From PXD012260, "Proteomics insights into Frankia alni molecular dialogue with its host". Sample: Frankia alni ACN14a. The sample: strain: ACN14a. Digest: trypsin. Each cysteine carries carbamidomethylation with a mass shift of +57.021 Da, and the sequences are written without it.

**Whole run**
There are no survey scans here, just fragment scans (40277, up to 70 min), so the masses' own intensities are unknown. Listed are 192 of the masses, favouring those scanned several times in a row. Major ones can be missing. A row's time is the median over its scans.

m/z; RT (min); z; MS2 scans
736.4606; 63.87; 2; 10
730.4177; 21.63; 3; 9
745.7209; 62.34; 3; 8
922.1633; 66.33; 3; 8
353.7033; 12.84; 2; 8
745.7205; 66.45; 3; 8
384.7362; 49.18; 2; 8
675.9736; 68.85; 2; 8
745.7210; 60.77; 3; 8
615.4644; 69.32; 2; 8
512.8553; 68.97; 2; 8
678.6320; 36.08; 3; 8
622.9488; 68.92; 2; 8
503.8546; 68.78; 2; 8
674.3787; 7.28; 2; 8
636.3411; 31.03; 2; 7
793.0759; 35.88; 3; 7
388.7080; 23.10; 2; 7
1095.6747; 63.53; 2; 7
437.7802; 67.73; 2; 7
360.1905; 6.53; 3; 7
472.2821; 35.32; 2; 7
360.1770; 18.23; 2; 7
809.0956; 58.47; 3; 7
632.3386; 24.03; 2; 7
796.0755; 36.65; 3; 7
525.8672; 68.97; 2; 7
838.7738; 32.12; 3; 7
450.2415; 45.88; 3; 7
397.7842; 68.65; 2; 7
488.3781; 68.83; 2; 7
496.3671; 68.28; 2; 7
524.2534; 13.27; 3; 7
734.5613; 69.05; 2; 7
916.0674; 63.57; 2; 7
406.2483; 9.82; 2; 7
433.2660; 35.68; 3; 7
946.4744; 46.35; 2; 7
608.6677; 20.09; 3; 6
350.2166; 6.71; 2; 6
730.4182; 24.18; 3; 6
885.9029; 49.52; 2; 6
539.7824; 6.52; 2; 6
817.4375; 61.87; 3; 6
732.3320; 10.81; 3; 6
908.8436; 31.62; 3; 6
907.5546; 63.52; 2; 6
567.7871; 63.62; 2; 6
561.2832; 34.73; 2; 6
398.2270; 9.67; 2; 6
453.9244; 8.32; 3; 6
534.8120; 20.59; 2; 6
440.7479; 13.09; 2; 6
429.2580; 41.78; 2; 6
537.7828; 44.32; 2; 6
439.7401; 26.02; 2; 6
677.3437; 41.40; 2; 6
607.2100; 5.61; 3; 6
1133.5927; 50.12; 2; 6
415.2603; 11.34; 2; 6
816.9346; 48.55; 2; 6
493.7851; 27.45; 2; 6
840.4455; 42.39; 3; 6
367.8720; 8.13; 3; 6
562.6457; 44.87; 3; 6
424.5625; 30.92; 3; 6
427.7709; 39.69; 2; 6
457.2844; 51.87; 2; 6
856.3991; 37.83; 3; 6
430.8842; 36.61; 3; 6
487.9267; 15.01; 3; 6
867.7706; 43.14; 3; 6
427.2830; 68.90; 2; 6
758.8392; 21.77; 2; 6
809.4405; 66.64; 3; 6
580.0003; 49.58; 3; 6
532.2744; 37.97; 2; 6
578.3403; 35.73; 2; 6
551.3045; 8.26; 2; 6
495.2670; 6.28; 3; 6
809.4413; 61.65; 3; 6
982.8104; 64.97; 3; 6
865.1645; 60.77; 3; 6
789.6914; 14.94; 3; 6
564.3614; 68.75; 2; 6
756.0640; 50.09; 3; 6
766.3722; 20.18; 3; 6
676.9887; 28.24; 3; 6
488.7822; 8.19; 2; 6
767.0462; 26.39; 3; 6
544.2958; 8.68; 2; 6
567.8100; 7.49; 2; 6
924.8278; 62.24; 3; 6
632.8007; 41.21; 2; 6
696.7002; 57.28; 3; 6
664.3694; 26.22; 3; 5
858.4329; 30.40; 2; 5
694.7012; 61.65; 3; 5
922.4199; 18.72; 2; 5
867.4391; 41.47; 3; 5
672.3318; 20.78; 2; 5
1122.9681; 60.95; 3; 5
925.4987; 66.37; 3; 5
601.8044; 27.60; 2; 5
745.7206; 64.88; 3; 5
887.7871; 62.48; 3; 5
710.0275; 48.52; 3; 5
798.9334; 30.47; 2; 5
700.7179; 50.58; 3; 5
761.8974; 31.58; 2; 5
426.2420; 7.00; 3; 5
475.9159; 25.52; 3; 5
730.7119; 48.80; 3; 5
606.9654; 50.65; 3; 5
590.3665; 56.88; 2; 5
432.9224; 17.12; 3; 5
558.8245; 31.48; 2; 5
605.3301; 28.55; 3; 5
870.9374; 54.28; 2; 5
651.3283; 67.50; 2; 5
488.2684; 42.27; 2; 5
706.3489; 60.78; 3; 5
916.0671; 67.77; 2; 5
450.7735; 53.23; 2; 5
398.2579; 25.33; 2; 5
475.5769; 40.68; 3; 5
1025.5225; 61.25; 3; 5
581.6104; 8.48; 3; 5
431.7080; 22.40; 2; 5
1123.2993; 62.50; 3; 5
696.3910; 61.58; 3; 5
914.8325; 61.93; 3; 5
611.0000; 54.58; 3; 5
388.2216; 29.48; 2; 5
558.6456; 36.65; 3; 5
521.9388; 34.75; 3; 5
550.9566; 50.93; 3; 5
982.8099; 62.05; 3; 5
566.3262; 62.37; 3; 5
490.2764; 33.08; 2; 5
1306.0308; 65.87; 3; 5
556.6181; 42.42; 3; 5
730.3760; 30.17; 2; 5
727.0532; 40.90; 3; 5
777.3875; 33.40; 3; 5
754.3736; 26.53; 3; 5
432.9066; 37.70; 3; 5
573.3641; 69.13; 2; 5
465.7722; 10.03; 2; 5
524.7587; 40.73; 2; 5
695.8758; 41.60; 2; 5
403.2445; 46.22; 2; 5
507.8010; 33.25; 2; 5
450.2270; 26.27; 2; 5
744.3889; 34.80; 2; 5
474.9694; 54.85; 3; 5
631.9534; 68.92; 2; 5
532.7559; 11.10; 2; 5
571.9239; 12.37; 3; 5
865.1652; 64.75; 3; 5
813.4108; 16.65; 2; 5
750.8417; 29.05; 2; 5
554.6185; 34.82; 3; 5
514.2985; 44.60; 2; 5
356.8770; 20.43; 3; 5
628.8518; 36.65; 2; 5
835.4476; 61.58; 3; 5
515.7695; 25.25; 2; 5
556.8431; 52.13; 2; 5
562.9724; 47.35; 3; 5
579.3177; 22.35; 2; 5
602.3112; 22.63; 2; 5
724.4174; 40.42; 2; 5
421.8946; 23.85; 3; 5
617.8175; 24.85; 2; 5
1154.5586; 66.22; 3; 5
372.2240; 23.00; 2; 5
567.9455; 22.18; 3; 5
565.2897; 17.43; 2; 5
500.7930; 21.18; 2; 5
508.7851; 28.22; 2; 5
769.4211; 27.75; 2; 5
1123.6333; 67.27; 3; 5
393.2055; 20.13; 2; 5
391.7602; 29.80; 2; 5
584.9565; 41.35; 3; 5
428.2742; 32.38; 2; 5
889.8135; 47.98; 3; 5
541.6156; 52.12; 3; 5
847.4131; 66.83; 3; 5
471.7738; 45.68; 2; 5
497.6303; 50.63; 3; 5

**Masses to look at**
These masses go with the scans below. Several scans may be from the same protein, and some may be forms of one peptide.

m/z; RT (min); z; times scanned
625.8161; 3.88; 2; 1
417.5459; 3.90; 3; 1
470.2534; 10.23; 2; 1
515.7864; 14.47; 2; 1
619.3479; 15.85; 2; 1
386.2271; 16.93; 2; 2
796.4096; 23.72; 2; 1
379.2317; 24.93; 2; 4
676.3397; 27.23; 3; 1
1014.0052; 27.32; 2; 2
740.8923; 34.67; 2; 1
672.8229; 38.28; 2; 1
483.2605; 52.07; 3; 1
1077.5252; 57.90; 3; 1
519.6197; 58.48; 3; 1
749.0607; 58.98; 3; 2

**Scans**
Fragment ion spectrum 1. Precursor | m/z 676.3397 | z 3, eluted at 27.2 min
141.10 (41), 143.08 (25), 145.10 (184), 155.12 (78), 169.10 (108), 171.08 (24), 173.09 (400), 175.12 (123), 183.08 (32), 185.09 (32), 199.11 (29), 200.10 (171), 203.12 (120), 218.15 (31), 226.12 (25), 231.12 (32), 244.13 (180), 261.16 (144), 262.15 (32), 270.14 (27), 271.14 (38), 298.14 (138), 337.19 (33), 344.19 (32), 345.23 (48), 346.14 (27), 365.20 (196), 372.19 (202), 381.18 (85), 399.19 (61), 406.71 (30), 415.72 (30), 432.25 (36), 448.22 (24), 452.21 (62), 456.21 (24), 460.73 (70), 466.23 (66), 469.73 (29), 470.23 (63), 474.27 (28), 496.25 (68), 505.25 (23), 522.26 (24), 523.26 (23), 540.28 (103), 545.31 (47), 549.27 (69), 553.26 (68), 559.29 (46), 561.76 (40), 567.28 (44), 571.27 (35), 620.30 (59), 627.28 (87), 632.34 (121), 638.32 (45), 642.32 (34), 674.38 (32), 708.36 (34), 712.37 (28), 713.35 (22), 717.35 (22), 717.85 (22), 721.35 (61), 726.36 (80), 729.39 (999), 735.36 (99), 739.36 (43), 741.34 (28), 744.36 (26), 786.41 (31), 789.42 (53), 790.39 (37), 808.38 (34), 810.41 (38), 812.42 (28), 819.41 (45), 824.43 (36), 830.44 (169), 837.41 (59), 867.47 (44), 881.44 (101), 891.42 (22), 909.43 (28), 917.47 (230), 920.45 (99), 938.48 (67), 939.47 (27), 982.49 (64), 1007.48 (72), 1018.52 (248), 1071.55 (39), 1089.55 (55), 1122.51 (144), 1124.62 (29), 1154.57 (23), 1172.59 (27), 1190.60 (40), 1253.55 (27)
Likeliest peptide: TAAQPAPAETATSTPSAEAVR
Match probability: 99%
Labelled peaks:
729.39  y7
173.09  b2
1018.52  y10
917.47  y9
372.19  b4
365.20  y7^2
145.10  a2
244.13  b3
200.10  int AQ
830.44  y8
298.14  int PAE
175.12  y1
632.34  y6
169.10  int PA
540.28  b6
735.36  y15-18^2
920.45  b10-18
466.23  int PAPAE
470.23  int PAETA
452.21  b5-17
399.19  int PAET
837.41  b9
620.30  b7-17
1089.55  y11
345.23  y3
545.31  y5
819.41  b9-18
567.28  int PAPAET
141.10  int PA-28
1190.60  y12
271.14  int AAQ
571.27  int PAETAT
708.36  b8
337.19  int PAPA
344.19  a4
185.09  int PS
415.72  y8^2
406.71  y8-18^2
199.11  int TP
474.27  y4
1172.59  y12-18
744.36  y15^2
143.08  int AA
226.12  b3-18
456.21  int PSAEA
522.26  b6-18
523.26  b6-17

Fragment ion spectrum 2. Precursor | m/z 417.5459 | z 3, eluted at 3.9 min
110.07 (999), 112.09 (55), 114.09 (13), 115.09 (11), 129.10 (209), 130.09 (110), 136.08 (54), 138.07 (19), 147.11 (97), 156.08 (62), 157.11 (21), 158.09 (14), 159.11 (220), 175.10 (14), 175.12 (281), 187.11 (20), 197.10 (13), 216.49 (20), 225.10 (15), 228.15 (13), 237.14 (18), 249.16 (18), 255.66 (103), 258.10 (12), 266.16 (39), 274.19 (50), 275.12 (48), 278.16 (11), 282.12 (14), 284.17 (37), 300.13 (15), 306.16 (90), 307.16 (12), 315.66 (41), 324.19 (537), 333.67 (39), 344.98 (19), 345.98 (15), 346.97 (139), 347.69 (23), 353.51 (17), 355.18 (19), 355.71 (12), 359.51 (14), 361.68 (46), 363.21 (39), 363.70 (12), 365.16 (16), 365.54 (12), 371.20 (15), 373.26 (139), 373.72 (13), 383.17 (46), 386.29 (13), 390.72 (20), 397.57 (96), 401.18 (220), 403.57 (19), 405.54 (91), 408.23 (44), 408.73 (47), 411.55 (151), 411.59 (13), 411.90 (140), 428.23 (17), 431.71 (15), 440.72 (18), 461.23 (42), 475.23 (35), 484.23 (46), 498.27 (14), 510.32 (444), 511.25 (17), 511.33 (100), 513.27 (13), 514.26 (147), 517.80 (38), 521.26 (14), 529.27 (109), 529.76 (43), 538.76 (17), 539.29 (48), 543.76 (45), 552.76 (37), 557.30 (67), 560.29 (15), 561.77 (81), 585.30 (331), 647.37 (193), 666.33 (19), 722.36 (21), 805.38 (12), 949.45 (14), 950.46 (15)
Likeliest peptide: REDLAHTGSHK
Match probability: 99%
Labelled peaks:
110.07  imm H
585.30  b5
401.18  b3
129.10  y1-18
411.55  precursor-18^3
514.26  b4
130.09  y1-17
529.27  y5
147.11  y1
557.30  a5
112.09  imm R-17
484.23  b9^2
361.68  b6^2
383.17  b3-18
543.76  b10-18^2
266.16  y2-18
333.67  y6^2
552.76  b10^2
284.17  y2
475.23  b9-18^2
722.36  b6
666.33  y6
440.72  b8^2
428.23  y4
538.76  y10-18^2
371.20  y3
431.71  b8-18^2
950.46  b9-18 13C
282.12  int GSH
949.45  b9-18

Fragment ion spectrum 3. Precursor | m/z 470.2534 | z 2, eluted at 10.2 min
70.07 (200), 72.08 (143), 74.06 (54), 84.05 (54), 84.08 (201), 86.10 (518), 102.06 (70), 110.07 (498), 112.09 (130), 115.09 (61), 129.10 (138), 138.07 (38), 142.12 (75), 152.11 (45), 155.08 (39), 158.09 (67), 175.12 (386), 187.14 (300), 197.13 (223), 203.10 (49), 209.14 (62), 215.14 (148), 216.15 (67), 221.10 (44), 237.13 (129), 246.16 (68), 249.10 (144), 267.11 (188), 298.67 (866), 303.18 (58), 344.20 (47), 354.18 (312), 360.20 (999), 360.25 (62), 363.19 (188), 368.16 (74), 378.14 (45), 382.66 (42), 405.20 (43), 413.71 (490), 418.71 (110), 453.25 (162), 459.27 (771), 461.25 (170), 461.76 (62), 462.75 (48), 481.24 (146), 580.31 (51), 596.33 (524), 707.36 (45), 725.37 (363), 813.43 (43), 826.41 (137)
Likeliest peptide: LTEHVGGAR
Match probability: 99%
Labelled peaks:
360.20  y4
298.67  y6^2
459.27  y5
596.33  y6
86.10  imm L/I
110.07  imm H
413.71  y8^2
175.12  y1
725.37  y7
354.18  y7-18^2
187.14  a2
197.13  b2-18
267.11  int EH
363.19  y7^2
461.25  precursor-18^2
453.25  a4
215.14  b2
481.24  b4
249.10  int EH-18
72.08  imm V
826.41  y8
112.09  imm R-17
237.13  int HV
368.16  int TEH
102.06  imm E
246.16  y2
158.09  y1-17
209.14  int HV-28
303.18  y3
84.05  imm E-18
74.06  imm T
580.31  b5
707.36  y7-18
405.20  y8-17^2

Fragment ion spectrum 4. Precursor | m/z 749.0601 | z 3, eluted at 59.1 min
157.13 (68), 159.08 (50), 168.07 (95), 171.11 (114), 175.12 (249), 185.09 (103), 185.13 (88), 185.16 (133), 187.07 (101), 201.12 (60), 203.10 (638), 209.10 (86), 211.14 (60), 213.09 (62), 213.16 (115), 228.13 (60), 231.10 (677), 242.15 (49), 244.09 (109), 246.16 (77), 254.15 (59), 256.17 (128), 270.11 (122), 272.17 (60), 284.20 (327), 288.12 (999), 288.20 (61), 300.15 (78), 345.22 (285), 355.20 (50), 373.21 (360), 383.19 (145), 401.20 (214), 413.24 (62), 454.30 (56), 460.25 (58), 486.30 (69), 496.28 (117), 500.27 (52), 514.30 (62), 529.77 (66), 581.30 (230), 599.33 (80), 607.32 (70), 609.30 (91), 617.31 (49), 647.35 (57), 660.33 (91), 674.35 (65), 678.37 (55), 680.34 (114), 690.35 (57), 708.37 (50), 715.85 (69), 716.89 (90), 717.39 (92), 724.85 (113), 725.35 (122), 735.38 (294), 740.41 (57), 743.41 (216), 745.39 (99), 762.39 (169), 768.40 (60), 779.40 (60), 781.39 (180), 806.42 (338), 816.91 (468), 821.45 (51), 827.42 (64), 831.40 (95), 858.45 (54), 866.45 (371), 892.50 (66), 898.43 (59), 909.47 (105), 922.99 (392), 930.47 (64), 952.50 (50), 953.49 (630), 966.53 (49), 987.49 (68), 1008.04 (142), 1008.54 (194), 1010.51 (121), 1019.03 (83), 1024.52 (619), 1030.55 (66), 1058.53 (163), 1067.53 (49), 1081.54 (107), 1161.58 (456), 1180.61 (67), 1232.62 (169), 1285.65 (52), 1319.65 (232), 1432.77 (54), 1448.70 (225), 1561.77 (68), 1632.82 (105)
Likeliest peptide: TEGILVAIESAHAFAGAFDVAR
Match probability: 99%
Labelled peaks:
288.12  b3
231.10  b2
203.10  a2
953.49  y9
1024.52  y10
816.91  y16^2
1161.58  y11
922.99  y18^2
866.45  y17^2
373.21  a4
806.42  y8
284.20  int GIL
735.38  y7
345.22  y3
175.12  y1
1319.65  y13
581.30  y11^2
1448.70  y14
401.20  b4
1008.54  y20^2 13C
781.39  y15^2
1232.62  y12
383.19  b4-18
1008.04  y20^2
185.16  int LV-28
725.35  y14^2 13C
270.11  b3-18
496.28  b5-18
213.16  int LV
171.11  int GI
724.85  y14^2
1632.82  y16
187.07  int EG
660.33  y13^2
185.13  int AI
209.10  int AH
300.15  int EGI
246.16  y2
607.32  y5
715.85  y14-18^2
157.13  int AI-28
1561.77  y15
413.24  int EGIL
213.09  b2-18
460.25  y4
159.08  int SA

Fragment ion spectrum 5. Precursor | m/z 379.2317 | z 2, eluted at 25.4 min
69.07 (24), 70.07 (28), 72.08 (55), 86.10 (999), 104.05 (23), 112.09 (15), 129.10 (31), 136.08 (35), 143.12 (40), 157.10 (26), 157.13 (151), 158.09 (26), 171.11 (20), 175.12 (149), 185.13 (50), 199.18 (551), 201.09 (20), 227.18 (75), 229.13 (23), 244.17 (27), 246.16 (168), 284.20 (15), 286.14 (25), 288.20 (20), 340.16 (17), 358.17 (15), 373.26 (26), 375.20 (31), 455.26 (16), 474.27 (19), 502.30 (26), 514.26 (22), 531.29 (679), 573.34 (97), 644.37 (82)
Likeliest peptide: IIGVEAR
Match probability: 99%
Labelled peaks:
86.10  imm L/I
531.29  y5
199.18  a2
246.16  y2
175.12  y1
644.37  y6
227.18  b2
72.08  imm V
143.12  int IG-28
375.20  y3
129.10  int GV-28
158.09  y1-17
157.10  int GV
286.14  int GVE
229.13  y2-17
514.26  y5-17
201.09  int EA
171.11  int IG
474.27  y4
284.20  b3
358.17  y3-17
112.09  imm R-17

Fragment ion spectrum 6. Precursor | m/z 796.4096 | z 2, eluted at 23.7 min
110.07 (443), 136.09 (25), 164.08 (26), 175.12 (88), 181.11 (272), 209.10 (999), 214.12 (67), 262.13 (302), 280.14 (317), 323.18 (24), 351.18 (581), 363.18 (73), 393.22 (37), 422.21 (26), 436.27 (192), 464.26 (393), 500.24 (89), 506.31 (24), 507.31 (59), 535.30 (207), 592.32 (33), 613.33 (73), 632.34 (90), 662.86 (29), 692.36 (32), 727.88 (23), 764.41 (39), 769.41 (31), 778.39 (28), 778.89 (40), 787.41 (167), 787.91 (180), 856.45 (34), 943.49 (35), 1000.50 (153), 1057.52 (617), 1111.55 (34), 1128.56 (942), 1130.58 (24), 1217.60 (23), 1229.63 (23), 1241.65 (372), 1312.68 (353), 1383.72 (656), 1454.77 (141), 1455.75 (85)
Likeliest peptide: HAAAIAGGSSGVLHGMR
Match probability: 99%
Labelled peaks:
209.10  b2
1128.56  y12
1383.72  y15
1057.52  y11
351.18  b4
110.07  imm H
464.26  b5
1241.65  y13
1312.68  y14
280.14  b3
262.13  b3-18
181.11  a2
535.30  b6
436.27  a5
787.91  precursor-17^2
787.41  precursor-18^2
1000.50  y10
1454.77  y16
500.24  y4
175.12  y1
613.33  y5
363.18  y3
214.12  int AAA
943.49  y9
856.45  y8
592.32  b7
692.36  y15^2
769.41  y7
323.18  a4
1229.63  b14
727.88  y16^2

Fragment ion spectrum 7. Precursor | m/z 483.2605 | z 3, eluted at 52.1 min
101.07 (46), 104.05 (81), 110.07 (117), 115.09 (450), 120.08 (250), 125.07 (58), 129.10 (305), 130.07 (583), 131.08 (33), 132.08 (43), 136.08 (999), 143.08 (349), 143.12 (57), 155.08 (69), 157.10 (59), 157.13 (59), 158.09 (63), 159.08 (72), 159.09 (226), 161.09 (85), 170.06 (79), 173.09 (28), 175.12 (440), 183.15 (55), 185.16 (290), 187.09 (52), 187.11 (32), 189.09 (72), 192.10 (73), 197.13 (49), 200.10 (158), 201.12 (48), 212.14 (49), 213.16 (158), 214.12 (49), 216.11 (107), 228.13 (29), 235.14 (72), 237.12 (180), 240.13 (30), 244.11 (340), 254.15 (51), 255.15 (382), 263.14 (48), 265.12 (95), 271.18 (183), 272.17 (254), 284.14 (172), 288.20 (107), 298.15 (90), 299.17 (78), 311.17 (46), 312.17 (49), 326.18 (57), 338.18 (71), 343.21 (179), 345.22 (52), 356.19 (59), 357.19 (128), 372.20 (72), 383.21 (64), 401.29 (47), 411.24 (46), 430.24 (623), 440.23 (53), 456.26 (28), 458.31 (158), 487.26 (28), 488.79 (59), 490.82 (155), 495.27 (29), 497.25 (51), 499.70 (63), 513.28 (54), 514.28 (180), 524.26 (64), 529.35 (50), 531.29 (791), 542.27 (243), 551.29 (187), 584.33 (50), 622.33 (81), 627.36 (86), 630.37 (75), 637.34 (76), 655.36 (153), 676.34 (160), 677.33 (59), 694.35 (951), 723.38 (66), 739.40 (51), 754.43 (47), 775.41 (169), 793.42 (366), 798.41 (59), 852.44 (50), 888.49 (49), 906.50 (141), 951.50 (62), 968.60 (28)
Likeliest peptide: AAGVGWIVYTSAPR
Match probability: 99%
Labelled peaks:
136.08  imm Y
694.35  y6
531.29  y5
430.24  y4
115.09  a2
175.12  y1
255.15  y2-17
793.42  y7
143.08  b2
244.11  int GW
129.10  int GV-28
185.16  int IV-28
272.17  y2
542.27  b6
159.09  imm W
271.18  a4
237.12  int YT-28
514.28  a6
343.21  y3
775.41  y7-18
676.34  y6-18
200.10  b3
213.16  int IV
655.36  b7
906.50  y8
357.19  int GWI
216.11  int GW-28
265.12  int YT
627.36  a7
161.09  int TS-28
299.17  b4
637.34  b7-18
235.14  int VY-28
159.08  int SA
189.09  int TS
338.18  b5-18
524.26  b6-18
158.09  y1-17
356.19  b5
157.10  int GV
677.33  y6-17
125.07  b2-18
326.18  y3-17
513.28  y5-18
888.49  y8-18
214.12  int GVG
263.14  int VY
754.43  b8
131.08  int SA-28
228.13  int AGV
456.26  int VGWI

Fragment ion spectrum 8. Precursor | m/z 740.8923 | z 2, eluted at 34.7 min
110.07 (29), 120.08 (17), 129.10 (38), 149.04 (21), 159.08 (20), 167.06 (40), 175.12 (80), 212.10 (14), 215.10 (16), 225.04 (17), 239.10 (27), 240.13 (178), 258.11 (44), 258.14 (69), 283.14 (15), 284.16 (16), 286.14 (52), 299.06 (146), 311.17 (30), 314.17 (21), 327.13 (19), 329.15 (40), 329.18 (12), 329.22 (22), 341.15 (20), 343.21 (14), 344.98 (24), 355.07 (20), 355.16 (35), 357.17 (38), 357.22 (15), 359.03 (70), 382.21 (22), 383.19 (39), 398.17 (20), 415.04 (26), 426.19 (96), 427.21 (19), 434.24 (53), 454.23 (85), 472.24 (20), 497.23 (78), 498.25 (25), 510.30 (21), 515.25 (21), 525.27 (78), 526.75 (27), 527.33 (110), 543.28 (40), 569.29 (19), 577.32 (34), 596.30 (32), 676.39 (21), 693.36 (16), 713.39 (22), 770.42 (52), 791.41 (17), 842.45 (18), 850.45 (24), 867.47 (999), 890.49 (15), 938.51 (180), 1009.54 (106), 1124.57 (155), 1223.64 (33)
Likeliest peptide: ASVVDAAPGGEPAAIR
Match probability: 99%
Labelled peaks:
867.47  y9
938.51  y10
240.13  b3-18
1124.57  y12
527.33  y5
1009.54  y11
454.23  b5-18
175.12  y1
525.27  b6-18
258.14  b3
434.24  y9^2
286.14  int VDA
770.42  y8
258.11  int DAA
543.28  b6
355.16  int DAAP
1223.64  y13
596.30  b7-18
329.22  a4
713.39  y7
314.17  int VVD
510.30  y5-17
341.15  int PGGE
159.08  b2
472.24  b5
215.10  int VD
693.36  b8-18
357.22  b4
283.14  int APGG
212.10  int PGG

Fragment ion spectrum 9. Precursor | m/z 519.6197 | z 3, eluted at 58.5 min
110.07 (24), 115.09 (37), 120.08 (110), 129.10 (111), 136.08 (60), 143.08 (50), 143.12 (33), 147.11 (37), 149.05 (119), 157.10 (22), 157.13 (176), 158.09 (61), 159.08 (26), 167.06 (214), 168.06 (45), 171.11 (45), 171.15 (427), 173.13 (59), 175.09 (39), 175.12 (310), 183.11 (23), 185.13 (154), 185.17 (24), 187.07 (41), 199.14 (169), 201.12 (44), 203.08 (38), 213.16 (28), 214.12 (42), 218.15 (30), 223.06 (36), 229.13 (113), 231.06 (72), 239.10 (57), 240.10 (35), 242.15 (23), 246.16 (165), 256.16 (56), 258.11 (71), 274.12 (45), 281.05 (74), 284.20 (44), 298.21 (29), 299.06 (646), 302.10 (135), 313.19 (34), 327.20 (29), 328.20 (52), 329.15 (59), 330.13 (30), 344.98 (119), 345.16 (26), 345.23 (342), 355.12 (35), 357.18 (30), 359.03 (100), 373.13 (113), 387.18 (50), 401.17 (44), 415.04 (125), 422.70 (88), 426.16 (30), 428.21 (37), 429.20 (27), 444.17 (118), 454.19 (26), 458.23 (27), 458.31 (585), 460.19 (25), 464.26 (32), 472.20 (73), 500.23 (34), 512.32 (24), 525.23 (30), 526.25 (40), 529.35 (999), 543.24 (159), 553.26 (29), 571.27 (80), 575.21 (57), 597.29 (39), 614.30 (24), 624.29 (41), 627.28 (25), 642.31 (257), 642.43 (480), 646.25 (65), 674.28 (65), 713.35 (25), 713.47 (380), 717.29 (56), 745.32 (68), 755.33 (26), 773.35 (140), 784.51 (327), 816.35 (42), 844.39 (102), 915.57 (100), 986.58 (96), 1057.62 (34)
Likeliest peptide: VVDDAAAMAALALVAR
Match probability: 99%
Labelled peaks:
529.35  y5
458.31  y4
642.43  y6
171.15  a2
713.47  y7
345.23  y3
784.51  y8
175.12  y1
642.31  b7
157.13  int AL-28
199.14  b2
246.16  y2
185.13  int AL
773.35  b8
302.10  int DDA
373.13  int DDAA
229.13  y2-17
844.39  b9
986.58  y10
571.27  b6
231.06  int DD
258.11  int DAA
158.09  y1-17
329.15  int DAAA
256.16  int AAL
328.20  y3-17
143.08  int AA
171.11  int VA
274.12  int AAM
284.20  int ALV
401.17  int VDDA
214.12  int AAA
624.29  b7-18
187.07  int DA
175.09  int AM-28
203.08  int AM
115.09  int AA-28
1057.62  y11
500.23  b5
143.12  int VA-28
330.13  int VDD
553.26  b6-18
327.20  int AALA
298.21  int LAL
213.16  int LV
429.20  b4
755.33  b8-18
159.08  int DA-28
345.16  int AAAM
185.17  int LV-28
512.32  y5-17

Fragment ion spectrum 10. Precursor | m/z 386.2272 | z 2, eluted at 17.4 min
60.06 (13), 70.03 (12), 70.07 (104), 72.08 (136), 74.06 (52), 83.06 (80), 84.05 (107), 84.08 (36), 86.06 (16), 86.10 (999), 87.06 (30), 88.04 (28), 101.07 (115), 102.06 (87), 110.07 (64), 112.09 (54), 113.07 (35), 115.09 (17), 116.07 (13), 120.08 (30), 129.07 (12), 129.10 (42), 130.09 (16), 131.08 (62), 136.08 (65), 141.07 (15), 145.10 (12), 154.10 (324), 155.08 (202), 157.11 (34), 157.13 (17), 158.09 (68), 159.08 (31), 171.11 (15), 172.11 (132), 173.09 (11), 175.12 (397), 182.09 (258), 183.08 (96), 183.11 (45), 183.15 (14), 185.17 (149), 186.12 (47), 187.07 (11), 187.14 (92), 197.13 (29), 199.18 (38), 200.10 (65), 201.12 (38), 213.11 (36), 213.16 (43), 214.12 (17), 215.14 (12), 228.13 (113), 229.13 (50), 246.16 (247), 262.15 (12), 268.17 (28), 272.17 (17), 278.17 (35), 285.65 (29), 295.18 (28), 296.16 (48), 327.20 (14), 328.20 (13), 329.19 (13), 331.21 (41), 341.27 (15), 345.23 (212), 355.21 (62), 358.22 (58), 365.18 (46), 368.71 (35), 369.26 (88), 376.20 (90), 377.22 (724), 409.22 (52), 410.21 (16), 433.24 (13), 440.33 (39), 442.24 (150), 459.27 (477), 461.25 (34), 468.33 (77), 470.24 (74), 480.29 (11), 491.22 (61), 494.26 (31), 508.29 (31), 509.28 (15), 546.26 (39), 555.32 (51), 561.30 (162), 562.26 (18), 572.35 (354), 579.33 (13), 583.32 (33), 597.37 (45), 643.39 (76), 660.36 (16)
Likeliest peptide: QALNVAR
Match probability: 99%
Labelled peaks:
86.10  imm L/I
377.22  precursor-18^2
459.27  y4
175.12  y1
572.35  y5
182.09  b2-18
246.16  y2
345.23  y3
442.24  y4-17
72.08  imm V
172.11  a2
101.07  a1
228.13  int LN
84.05  imm Q-17
183.08  b2-17
643.39  y6
158.09  y1-17
200.10  b2
112.09  imm R-17
409.22  b4-18
555.32  y5-17
229.13  y2-17
296.16  b3-17
186.12  int NV-28
278.17  y5-17^2
157.11  y1-18
508.29  b5-18
87.06  imm N
295.18  b3-18
214.12  int NV
171.11  int VA
327.20  int LNV
579.33  b6-18
328.20  y3-17

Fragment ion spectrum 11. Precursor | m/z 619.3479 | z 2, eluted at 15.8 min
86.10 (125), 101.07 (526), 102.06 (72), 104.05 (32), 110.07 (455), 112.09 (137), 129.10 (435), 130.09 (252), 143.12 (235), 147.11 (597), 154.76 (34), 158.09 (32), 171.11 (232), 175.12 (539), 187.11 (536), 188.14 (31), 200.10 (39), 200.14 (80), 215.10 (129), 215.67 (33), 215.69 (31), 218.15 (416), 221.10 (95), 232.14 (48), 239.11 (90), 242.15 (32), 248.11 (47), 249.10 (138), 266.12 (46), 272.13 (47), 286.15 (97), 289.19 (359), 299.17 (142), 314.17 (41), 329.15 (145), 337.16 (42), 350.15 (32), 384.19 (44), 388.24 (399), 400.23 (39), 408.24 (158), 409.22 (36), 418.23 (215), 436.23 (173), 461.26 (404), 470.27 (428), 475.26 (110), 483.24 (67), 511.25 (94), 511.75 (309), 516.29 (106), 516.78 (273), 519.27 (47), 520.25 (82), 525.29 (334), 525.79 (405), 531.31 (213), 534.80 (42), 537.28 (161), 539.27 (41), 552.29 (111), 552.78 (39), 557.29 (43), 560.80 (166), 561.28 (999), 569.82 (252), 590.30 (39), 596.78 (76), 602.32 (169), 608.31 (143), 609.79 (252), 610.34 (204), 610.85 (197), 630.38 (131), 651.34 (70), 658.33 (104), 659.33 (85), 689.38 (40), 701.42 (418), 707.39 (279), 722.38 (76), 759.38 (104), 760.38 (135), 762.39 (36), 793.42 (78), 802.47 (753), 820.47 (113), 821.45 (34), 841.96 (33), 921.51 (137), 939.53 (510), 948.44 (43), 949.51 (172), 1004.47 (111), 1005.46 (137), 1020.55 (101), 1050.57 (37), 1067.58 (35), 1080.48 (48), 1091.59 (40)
Likeliest peptide: VAQHTAVIEAAK
Match probability: 99%
Labelled peaks:
802.47  y8
147.11  y1
101.07  imm Q
939.53  y9
110.07  imm H
129.10  y1-18
470.27  y9^2
701.42  y7
218.15  y2
525.79  y10-17^2
461.26  y9-18^2
289.19  y3
525.29  y10-18^2
707.39  b7
569.82  y11^2
130.09  y1-17
143.12  a2
171.11  b2
418.23  y4
531.31  y5
610.34  precursor-18^2
436.23  b4
949.51  b9
537.28  b5
408.24  a4
608.31  b6
299.17  b3
921.51  y9-18
630.38  y6
86.10  imm L/I
820.47  b8
475.26  b9^2
1020.55  b10
221.10  int HT-18
239.11  int HT
520.25  b5-17
200.14  y2-18
102.06  imm E
272.13  int EAA
519.27  b5-18
266.12  int QH
337.16  int AQH
314.17  int IEA
1091.59  b11
689.38  b7-18
590.30  b6-18
200.10  int AQ
1050.57  y10-17
1067.58  y10

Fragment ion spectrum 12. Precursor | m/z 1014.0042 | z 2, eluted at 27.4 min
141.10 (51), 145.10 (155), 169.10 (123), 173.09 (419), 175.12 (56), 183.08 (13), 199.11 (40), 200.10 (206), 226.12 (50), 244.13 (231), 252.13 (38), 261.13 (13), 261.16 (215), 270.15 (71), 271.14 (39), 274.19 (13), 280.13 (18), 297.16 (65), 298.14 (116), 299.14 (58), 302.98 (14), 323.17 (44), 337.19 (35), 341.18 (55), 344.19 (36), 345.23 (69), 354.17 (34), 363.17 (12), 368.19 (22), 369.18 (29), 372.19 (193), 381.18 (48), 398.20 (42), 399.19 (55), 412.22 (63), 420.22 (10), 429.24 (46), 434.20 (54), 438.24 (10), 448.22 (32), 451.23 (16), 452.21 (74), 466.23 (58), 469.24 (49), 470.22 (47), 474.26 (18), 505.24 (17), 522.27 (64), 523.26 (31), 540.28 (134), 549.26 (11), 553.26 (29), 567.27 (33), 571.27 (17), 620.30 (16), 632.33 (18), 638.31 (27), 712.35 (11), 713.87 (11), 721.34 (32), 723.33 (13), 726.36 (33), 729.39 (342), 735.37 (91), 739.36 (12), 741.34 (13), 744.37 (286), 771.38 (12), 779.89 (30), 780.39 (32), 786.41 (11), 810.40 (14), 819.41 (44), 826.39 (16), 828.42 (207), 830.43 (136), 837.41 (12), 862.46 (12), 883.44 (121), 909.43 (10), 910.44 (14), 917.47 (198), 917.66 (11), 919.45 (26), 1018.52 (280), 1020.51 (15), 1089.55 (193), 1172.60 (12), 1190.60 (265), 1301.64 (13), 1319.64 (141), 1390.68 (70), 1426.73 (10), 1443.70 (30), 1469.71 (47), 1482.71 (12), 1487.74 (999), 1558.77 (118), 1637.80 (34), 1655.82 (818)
Same neutral mass as scan 1, at another charge and at about the same time. Recurring here: that scan's y6, y7, y8, y9, y10, y11, y12 and y15^2.
Likeliest peptide: TAAQPAPAETATSTPSAEAVR
Match probability: 99%
Labelled peaks:
1487.74  y15
1655.82  y17
173.09  b2
729.39  y7
744.37  y15^2
1018.52  y10
1190.60  y12
244.13  b3
828.42  y17^2
200.10  int AQ
917.47  y9
372.19  b4
1089.55  y11
145.10  a2
1319.64  y13
830.43  y8
540.28  b6
169.10  int PA
883.44  y18-18^2
1558.77  y16
298.14  int PAE
735.37  y15-18^2
452.21  b5-17
1390.68  y14
345.23  y3
297.16  int AQP
522.27  b6-18
466.23  int PAPAE
175.12  y1
399.19  int PAET
141.10  int PA-28
226.12  b3-18
469.24  b5
470.22  int PAETA
1469.71  y15-18
819.41  b9-18
199.11  int TP
271.14  int AAQ
344.19  a4
337.19  int PAPA
354.17  b4-18
1637.80  y17-18
567.27  int PAPAET
780.39  y16^2 13C
779.89  y16^2
369.18  int APAE
919.45  y19-17^2
368.19  int AAQP
280.13  int PAE-18
474.26  y4
632.33  y6
571.27  int PAETAT
620.30  b7-17
451.23  b5-18
1301.64  y13-18
274.19  y2
837.41  b9
1172.60  y12-18
1482.71  b16
771.38  y16-17^2
712.35  y7-17

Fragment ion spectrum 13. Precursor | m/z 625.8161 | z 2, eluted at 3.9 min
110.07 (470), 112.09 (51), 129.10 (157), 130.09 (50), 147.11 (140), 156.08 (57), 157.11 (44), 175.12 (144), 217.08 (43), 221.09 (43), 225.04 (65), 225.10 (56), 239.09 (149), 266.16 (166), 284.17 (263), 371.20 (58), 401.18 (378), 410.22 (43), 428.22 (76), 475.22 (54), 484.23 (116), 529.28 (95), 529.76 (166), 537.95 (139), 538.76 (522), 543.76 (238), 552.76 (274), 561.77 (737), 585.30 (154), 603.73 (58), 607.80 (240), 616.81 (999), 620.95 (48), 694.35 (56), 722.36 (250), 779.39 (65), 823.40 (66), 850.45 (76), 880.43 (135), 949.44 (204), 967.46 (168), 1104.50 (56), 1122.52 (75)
The same neutral mass as scan 2, in a different charge state and at about the same time. The peaks in common include scan 2's b6, b9^2, b10^2, y1, y2, y3, y4 and y5.
Likeliest peptide: REDLAHTGSHK
Match probability: 99%
Labelled peaks:
616.81  precursor-18^2
538.76  y10-18^2
110.07  imm H
401.18  b3
552.76  b10^2
284.17  y2
722.36  b6
543.76  b10-18^2
949.44  b9-18
967.46  b9
266.16  y2-18
129.10  y1-18
585.30  b5
147.11  y1
880.43  b8
484.23  b9^2
529.28  y5
850.45  y8
428.22  y4
823.40  b7
371.20  y3
225.10  int SH
1104.50  b10
475.22  b9-18^2
112.09  imm R-17
130.09  y1-17
410.22  y4-18

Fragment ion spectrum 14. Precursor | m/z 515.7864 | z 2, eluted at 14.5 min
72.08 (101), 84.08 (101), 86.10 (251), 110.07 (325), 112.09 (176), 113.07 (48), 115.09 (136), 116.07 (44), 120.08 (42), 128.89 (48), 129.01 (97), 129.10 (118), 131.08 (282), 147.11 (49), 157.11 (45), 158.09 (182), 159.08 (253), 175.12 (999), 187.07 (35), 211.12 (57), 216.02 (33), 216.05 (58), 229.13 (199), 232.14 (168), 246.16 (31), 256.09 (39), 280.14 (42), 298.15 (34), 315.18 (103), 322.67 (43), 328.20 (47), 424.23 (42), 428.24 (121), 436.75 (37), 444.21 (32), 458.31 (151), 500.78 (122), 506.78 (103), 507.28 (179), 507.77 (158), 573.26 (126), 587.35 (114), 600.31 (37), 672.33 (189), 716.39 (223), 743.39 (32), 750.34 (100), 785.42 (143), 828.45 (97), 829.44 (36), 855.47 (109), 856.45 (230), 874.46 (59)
Likeliest peptide: SAREEVLAR
Match probability: 99%
Labelled peaks:
175.12  y1
131.08  a2
159.08  b2
86.10  imm L/I
856.45  b8
716.39  y6
229.13  y2-17
672.33  b6
158.09  y1-17
507.28  precursor-17^2
112.09  imm R-17
458.31  y4
785.42  b7
573.26  b5
428.24  y7-17^2
587.35  y5
855.47  y7-17
506.78  precursor-18^2
315.18  b3
72.08  imm V
828.45  a8
157.11  y1-18
436.75  y7^2
298.15  b3-17
246.16  y2

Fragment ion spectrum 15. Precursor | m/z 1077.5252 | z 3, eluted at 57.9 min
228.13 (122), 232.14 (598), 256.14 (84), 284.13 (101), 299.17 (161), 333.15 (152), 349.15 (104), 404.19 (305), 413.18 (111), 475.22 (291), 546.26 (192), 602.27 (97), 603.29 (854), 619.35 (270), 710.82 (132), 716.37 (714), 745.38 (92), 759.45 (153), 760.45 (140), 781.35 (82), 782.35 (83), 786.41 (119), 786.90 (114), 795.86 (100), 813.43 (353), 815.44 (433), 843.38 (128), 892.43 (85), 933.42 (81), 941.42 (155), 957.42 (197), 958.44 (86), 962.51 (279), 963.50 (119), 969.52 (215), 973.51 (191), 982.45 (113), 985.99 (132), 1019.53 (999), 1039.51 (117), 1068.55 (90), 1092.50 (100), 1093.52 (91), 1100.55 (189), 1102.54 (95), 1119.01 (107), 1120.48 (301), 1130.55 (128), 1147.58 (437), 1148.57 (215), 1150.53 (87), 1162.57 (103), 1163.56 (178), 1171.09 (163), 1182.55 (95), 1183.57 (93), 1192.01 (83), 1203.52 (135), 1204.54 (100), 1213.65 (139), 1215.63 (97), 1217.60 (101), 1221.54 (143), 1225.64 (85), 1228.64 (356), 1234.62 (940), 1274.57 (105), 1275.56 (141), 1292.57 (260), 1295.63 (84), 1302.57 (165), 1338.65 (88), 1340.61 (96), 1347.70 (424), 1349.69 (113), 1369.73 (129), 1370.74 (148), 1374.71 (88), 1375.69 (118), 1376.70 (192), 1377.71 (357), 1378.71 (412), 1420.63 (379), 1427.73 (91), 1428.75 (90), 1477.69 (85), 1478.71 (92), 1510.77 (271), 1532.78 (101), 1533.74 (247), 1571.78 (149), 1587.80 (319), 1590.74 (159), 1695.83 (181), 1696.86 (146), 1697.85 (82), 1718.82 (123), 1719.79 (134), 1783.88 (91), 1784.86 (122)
Likeliest peptide: INWYHENYTAQLGQYLSQGFVLGAAGDGR as its M+2 isotope
Match probability: 99%
Labelled peaks:
1019.53  y11
1234.62  y13
603.29  y7
716.37  y8
232.14  y2
1147.58  y12
815.44  y9
1347.70  y14
1420.63  b11
404.19  y4
1120.48  b8
475.22  y5
962.51  y10
1510.77  y15
1292.57  b10
1533.74  b12
957.42  b7
546.26  y6
1695.83  y17
299.17  int QLG
1590.74  b13
941.42  b15^2
333.15  int QGF
1221.54  b9
1275.56  b10-17
1203.52  b9-18
710.82  b11^2
843.38  b6
1130.55  y12-17
228.13  b2
413.18  b6-18^2
1274.57  b10-18
349.15  int GQY
1217.60  y13-17
795.86  b13^2
602.27  b9-18^2

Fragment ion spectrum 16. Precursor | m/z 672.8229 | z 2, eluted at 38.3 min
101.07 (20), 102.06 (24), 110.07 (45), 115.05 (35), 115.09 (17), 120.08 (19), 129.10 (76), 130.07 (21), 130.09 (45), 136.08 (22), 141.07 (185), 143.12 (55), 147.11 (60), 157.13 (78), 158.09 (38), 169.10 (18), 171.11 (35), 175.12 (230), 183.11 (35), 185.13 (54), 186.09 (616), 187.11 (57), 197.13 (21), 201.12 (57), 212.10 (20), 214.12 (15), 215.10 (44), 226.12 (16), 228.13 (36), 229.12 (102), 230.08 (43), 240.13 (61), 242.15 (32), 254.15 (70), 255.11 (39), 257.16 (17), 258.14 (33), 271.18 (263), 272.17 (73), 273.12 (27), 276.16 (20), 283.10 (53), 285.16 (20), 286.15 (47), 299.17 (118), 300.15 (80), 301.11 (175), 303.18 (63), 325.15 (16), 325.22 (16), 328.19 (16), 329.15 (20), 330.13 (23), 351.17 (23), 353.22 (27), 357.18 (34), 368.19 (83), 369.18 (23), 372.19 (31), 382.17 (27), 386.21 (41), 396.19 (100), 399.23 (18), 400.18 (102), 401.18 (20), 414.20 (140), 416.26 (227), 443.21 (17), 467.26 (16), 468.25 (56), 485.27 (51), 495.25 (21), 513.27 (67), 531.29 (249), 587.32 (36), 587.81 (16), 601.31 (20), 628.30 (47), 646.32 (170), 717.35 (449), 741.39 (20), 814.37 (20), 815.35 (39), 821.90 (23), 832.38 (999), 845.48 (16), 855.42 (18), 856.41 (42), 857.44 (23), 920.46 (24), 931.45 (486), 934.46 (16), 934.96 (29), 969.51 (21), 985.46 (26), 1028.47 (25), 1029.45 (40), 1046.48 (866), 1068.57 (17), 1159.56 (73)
Likeliest peptide: GGALDVDADDLQR
Match probability: 99%
Labelled peaks:
832.38  y7
1046.48  y9
186.09  b3
931.45  y8
717.35  y6
271.18  a4
531.29  y4
175.12  y1
416.26  y3
646.32  y5
414.20  b5
299.17  b4
229.12  int LD
396.19  b5-18
300.15  int ALD
157.13  int AL-28
1159.56  y10
513.27  b6
303.18  y2
187.11  int DV-28
201.12  int LD-28
185.13  int AL
485.27  a6
286.15  y2-17
215.10  int DV
386.21  a5
1029.45  y9-17
815.35  y7-17
158.09  a3
115.05  b2
357.18  int DLQ
242.15  int LQ
1028.47  y9-18
330.13  int DVD
495.25  b6-18
101.07  imm Q
399.23  y3-17
443.21  int LDVD
328.19  int LDV

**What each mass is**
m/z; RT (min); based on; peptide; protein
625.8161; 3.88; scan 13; REDLAHTGSHK; trpB
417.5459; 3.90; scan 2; REDLAHTGSHK; trpB
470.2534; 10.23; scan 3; LTEHVGGAR; trpB
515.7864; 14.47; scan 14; SAREEVLAR; LUD domain-containing protein (Q0RKG7)
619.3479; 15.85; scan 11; VAQHTAVIEAAK; Oxidoreductase (Q0RAX2)
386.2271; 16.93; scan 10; QALNVAR; trpB
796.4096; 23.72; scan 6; HAAAIAGGSSGVLHGMR; trpB
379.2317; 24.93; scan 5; IIGVEAR; trpB
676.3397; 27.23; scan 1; TAAQPAPAETATSTPSAEAVR; trpB
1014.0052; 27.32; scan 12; TAAQPAPAETATSTPSAEAVR; trpB
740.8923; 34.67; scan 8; ASVVDAAPGGEPAAIR; LUD domain-containing protein (Q0RKG7)
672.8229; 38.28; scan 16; GGALDVDADDLQR; Oxidoreductase (Q0RAX2)
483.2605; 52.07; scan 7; AAGVGWIVYTSAPR; Oxidoreductase (Q0RAX2)
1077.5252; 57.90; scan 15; INWYHENYTAQLGQYLSQGFVLGAAGDGR as its M+2 isotope; Oxidoreductase (Q0RAX2)
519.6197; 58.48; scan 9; VVDDAAAMAALALVAR; trpB
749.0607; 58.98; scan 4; TEGILVAIESAHAFAGAFDVAR; trpB

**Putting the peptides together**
- Scans 1, 2, 3, 4, 5, 6, 9, 10, 12 and 13: 8 peptides of Tryptophan synthase beta chain (trpB, Q0RFY0). These scans cover residues 5-25, 97-105, 110-120, 175-181, 240-246, 300-316 and 359-396 of its 440 residues.
- Scans 7, 11, 15 and 16: 4 peptides of Oxidoreductase (FRAAL6795, Q0RAX2). These scans cover residues 84-109, 140-168 and 255-267 of its 285 residues.
- Scans 8 and 14: 2 peptides of LUD domain-containing protein (FRAAL3347, Q0RKG7). These scans cover residues 2-10 and 67-82 of its 273 residues.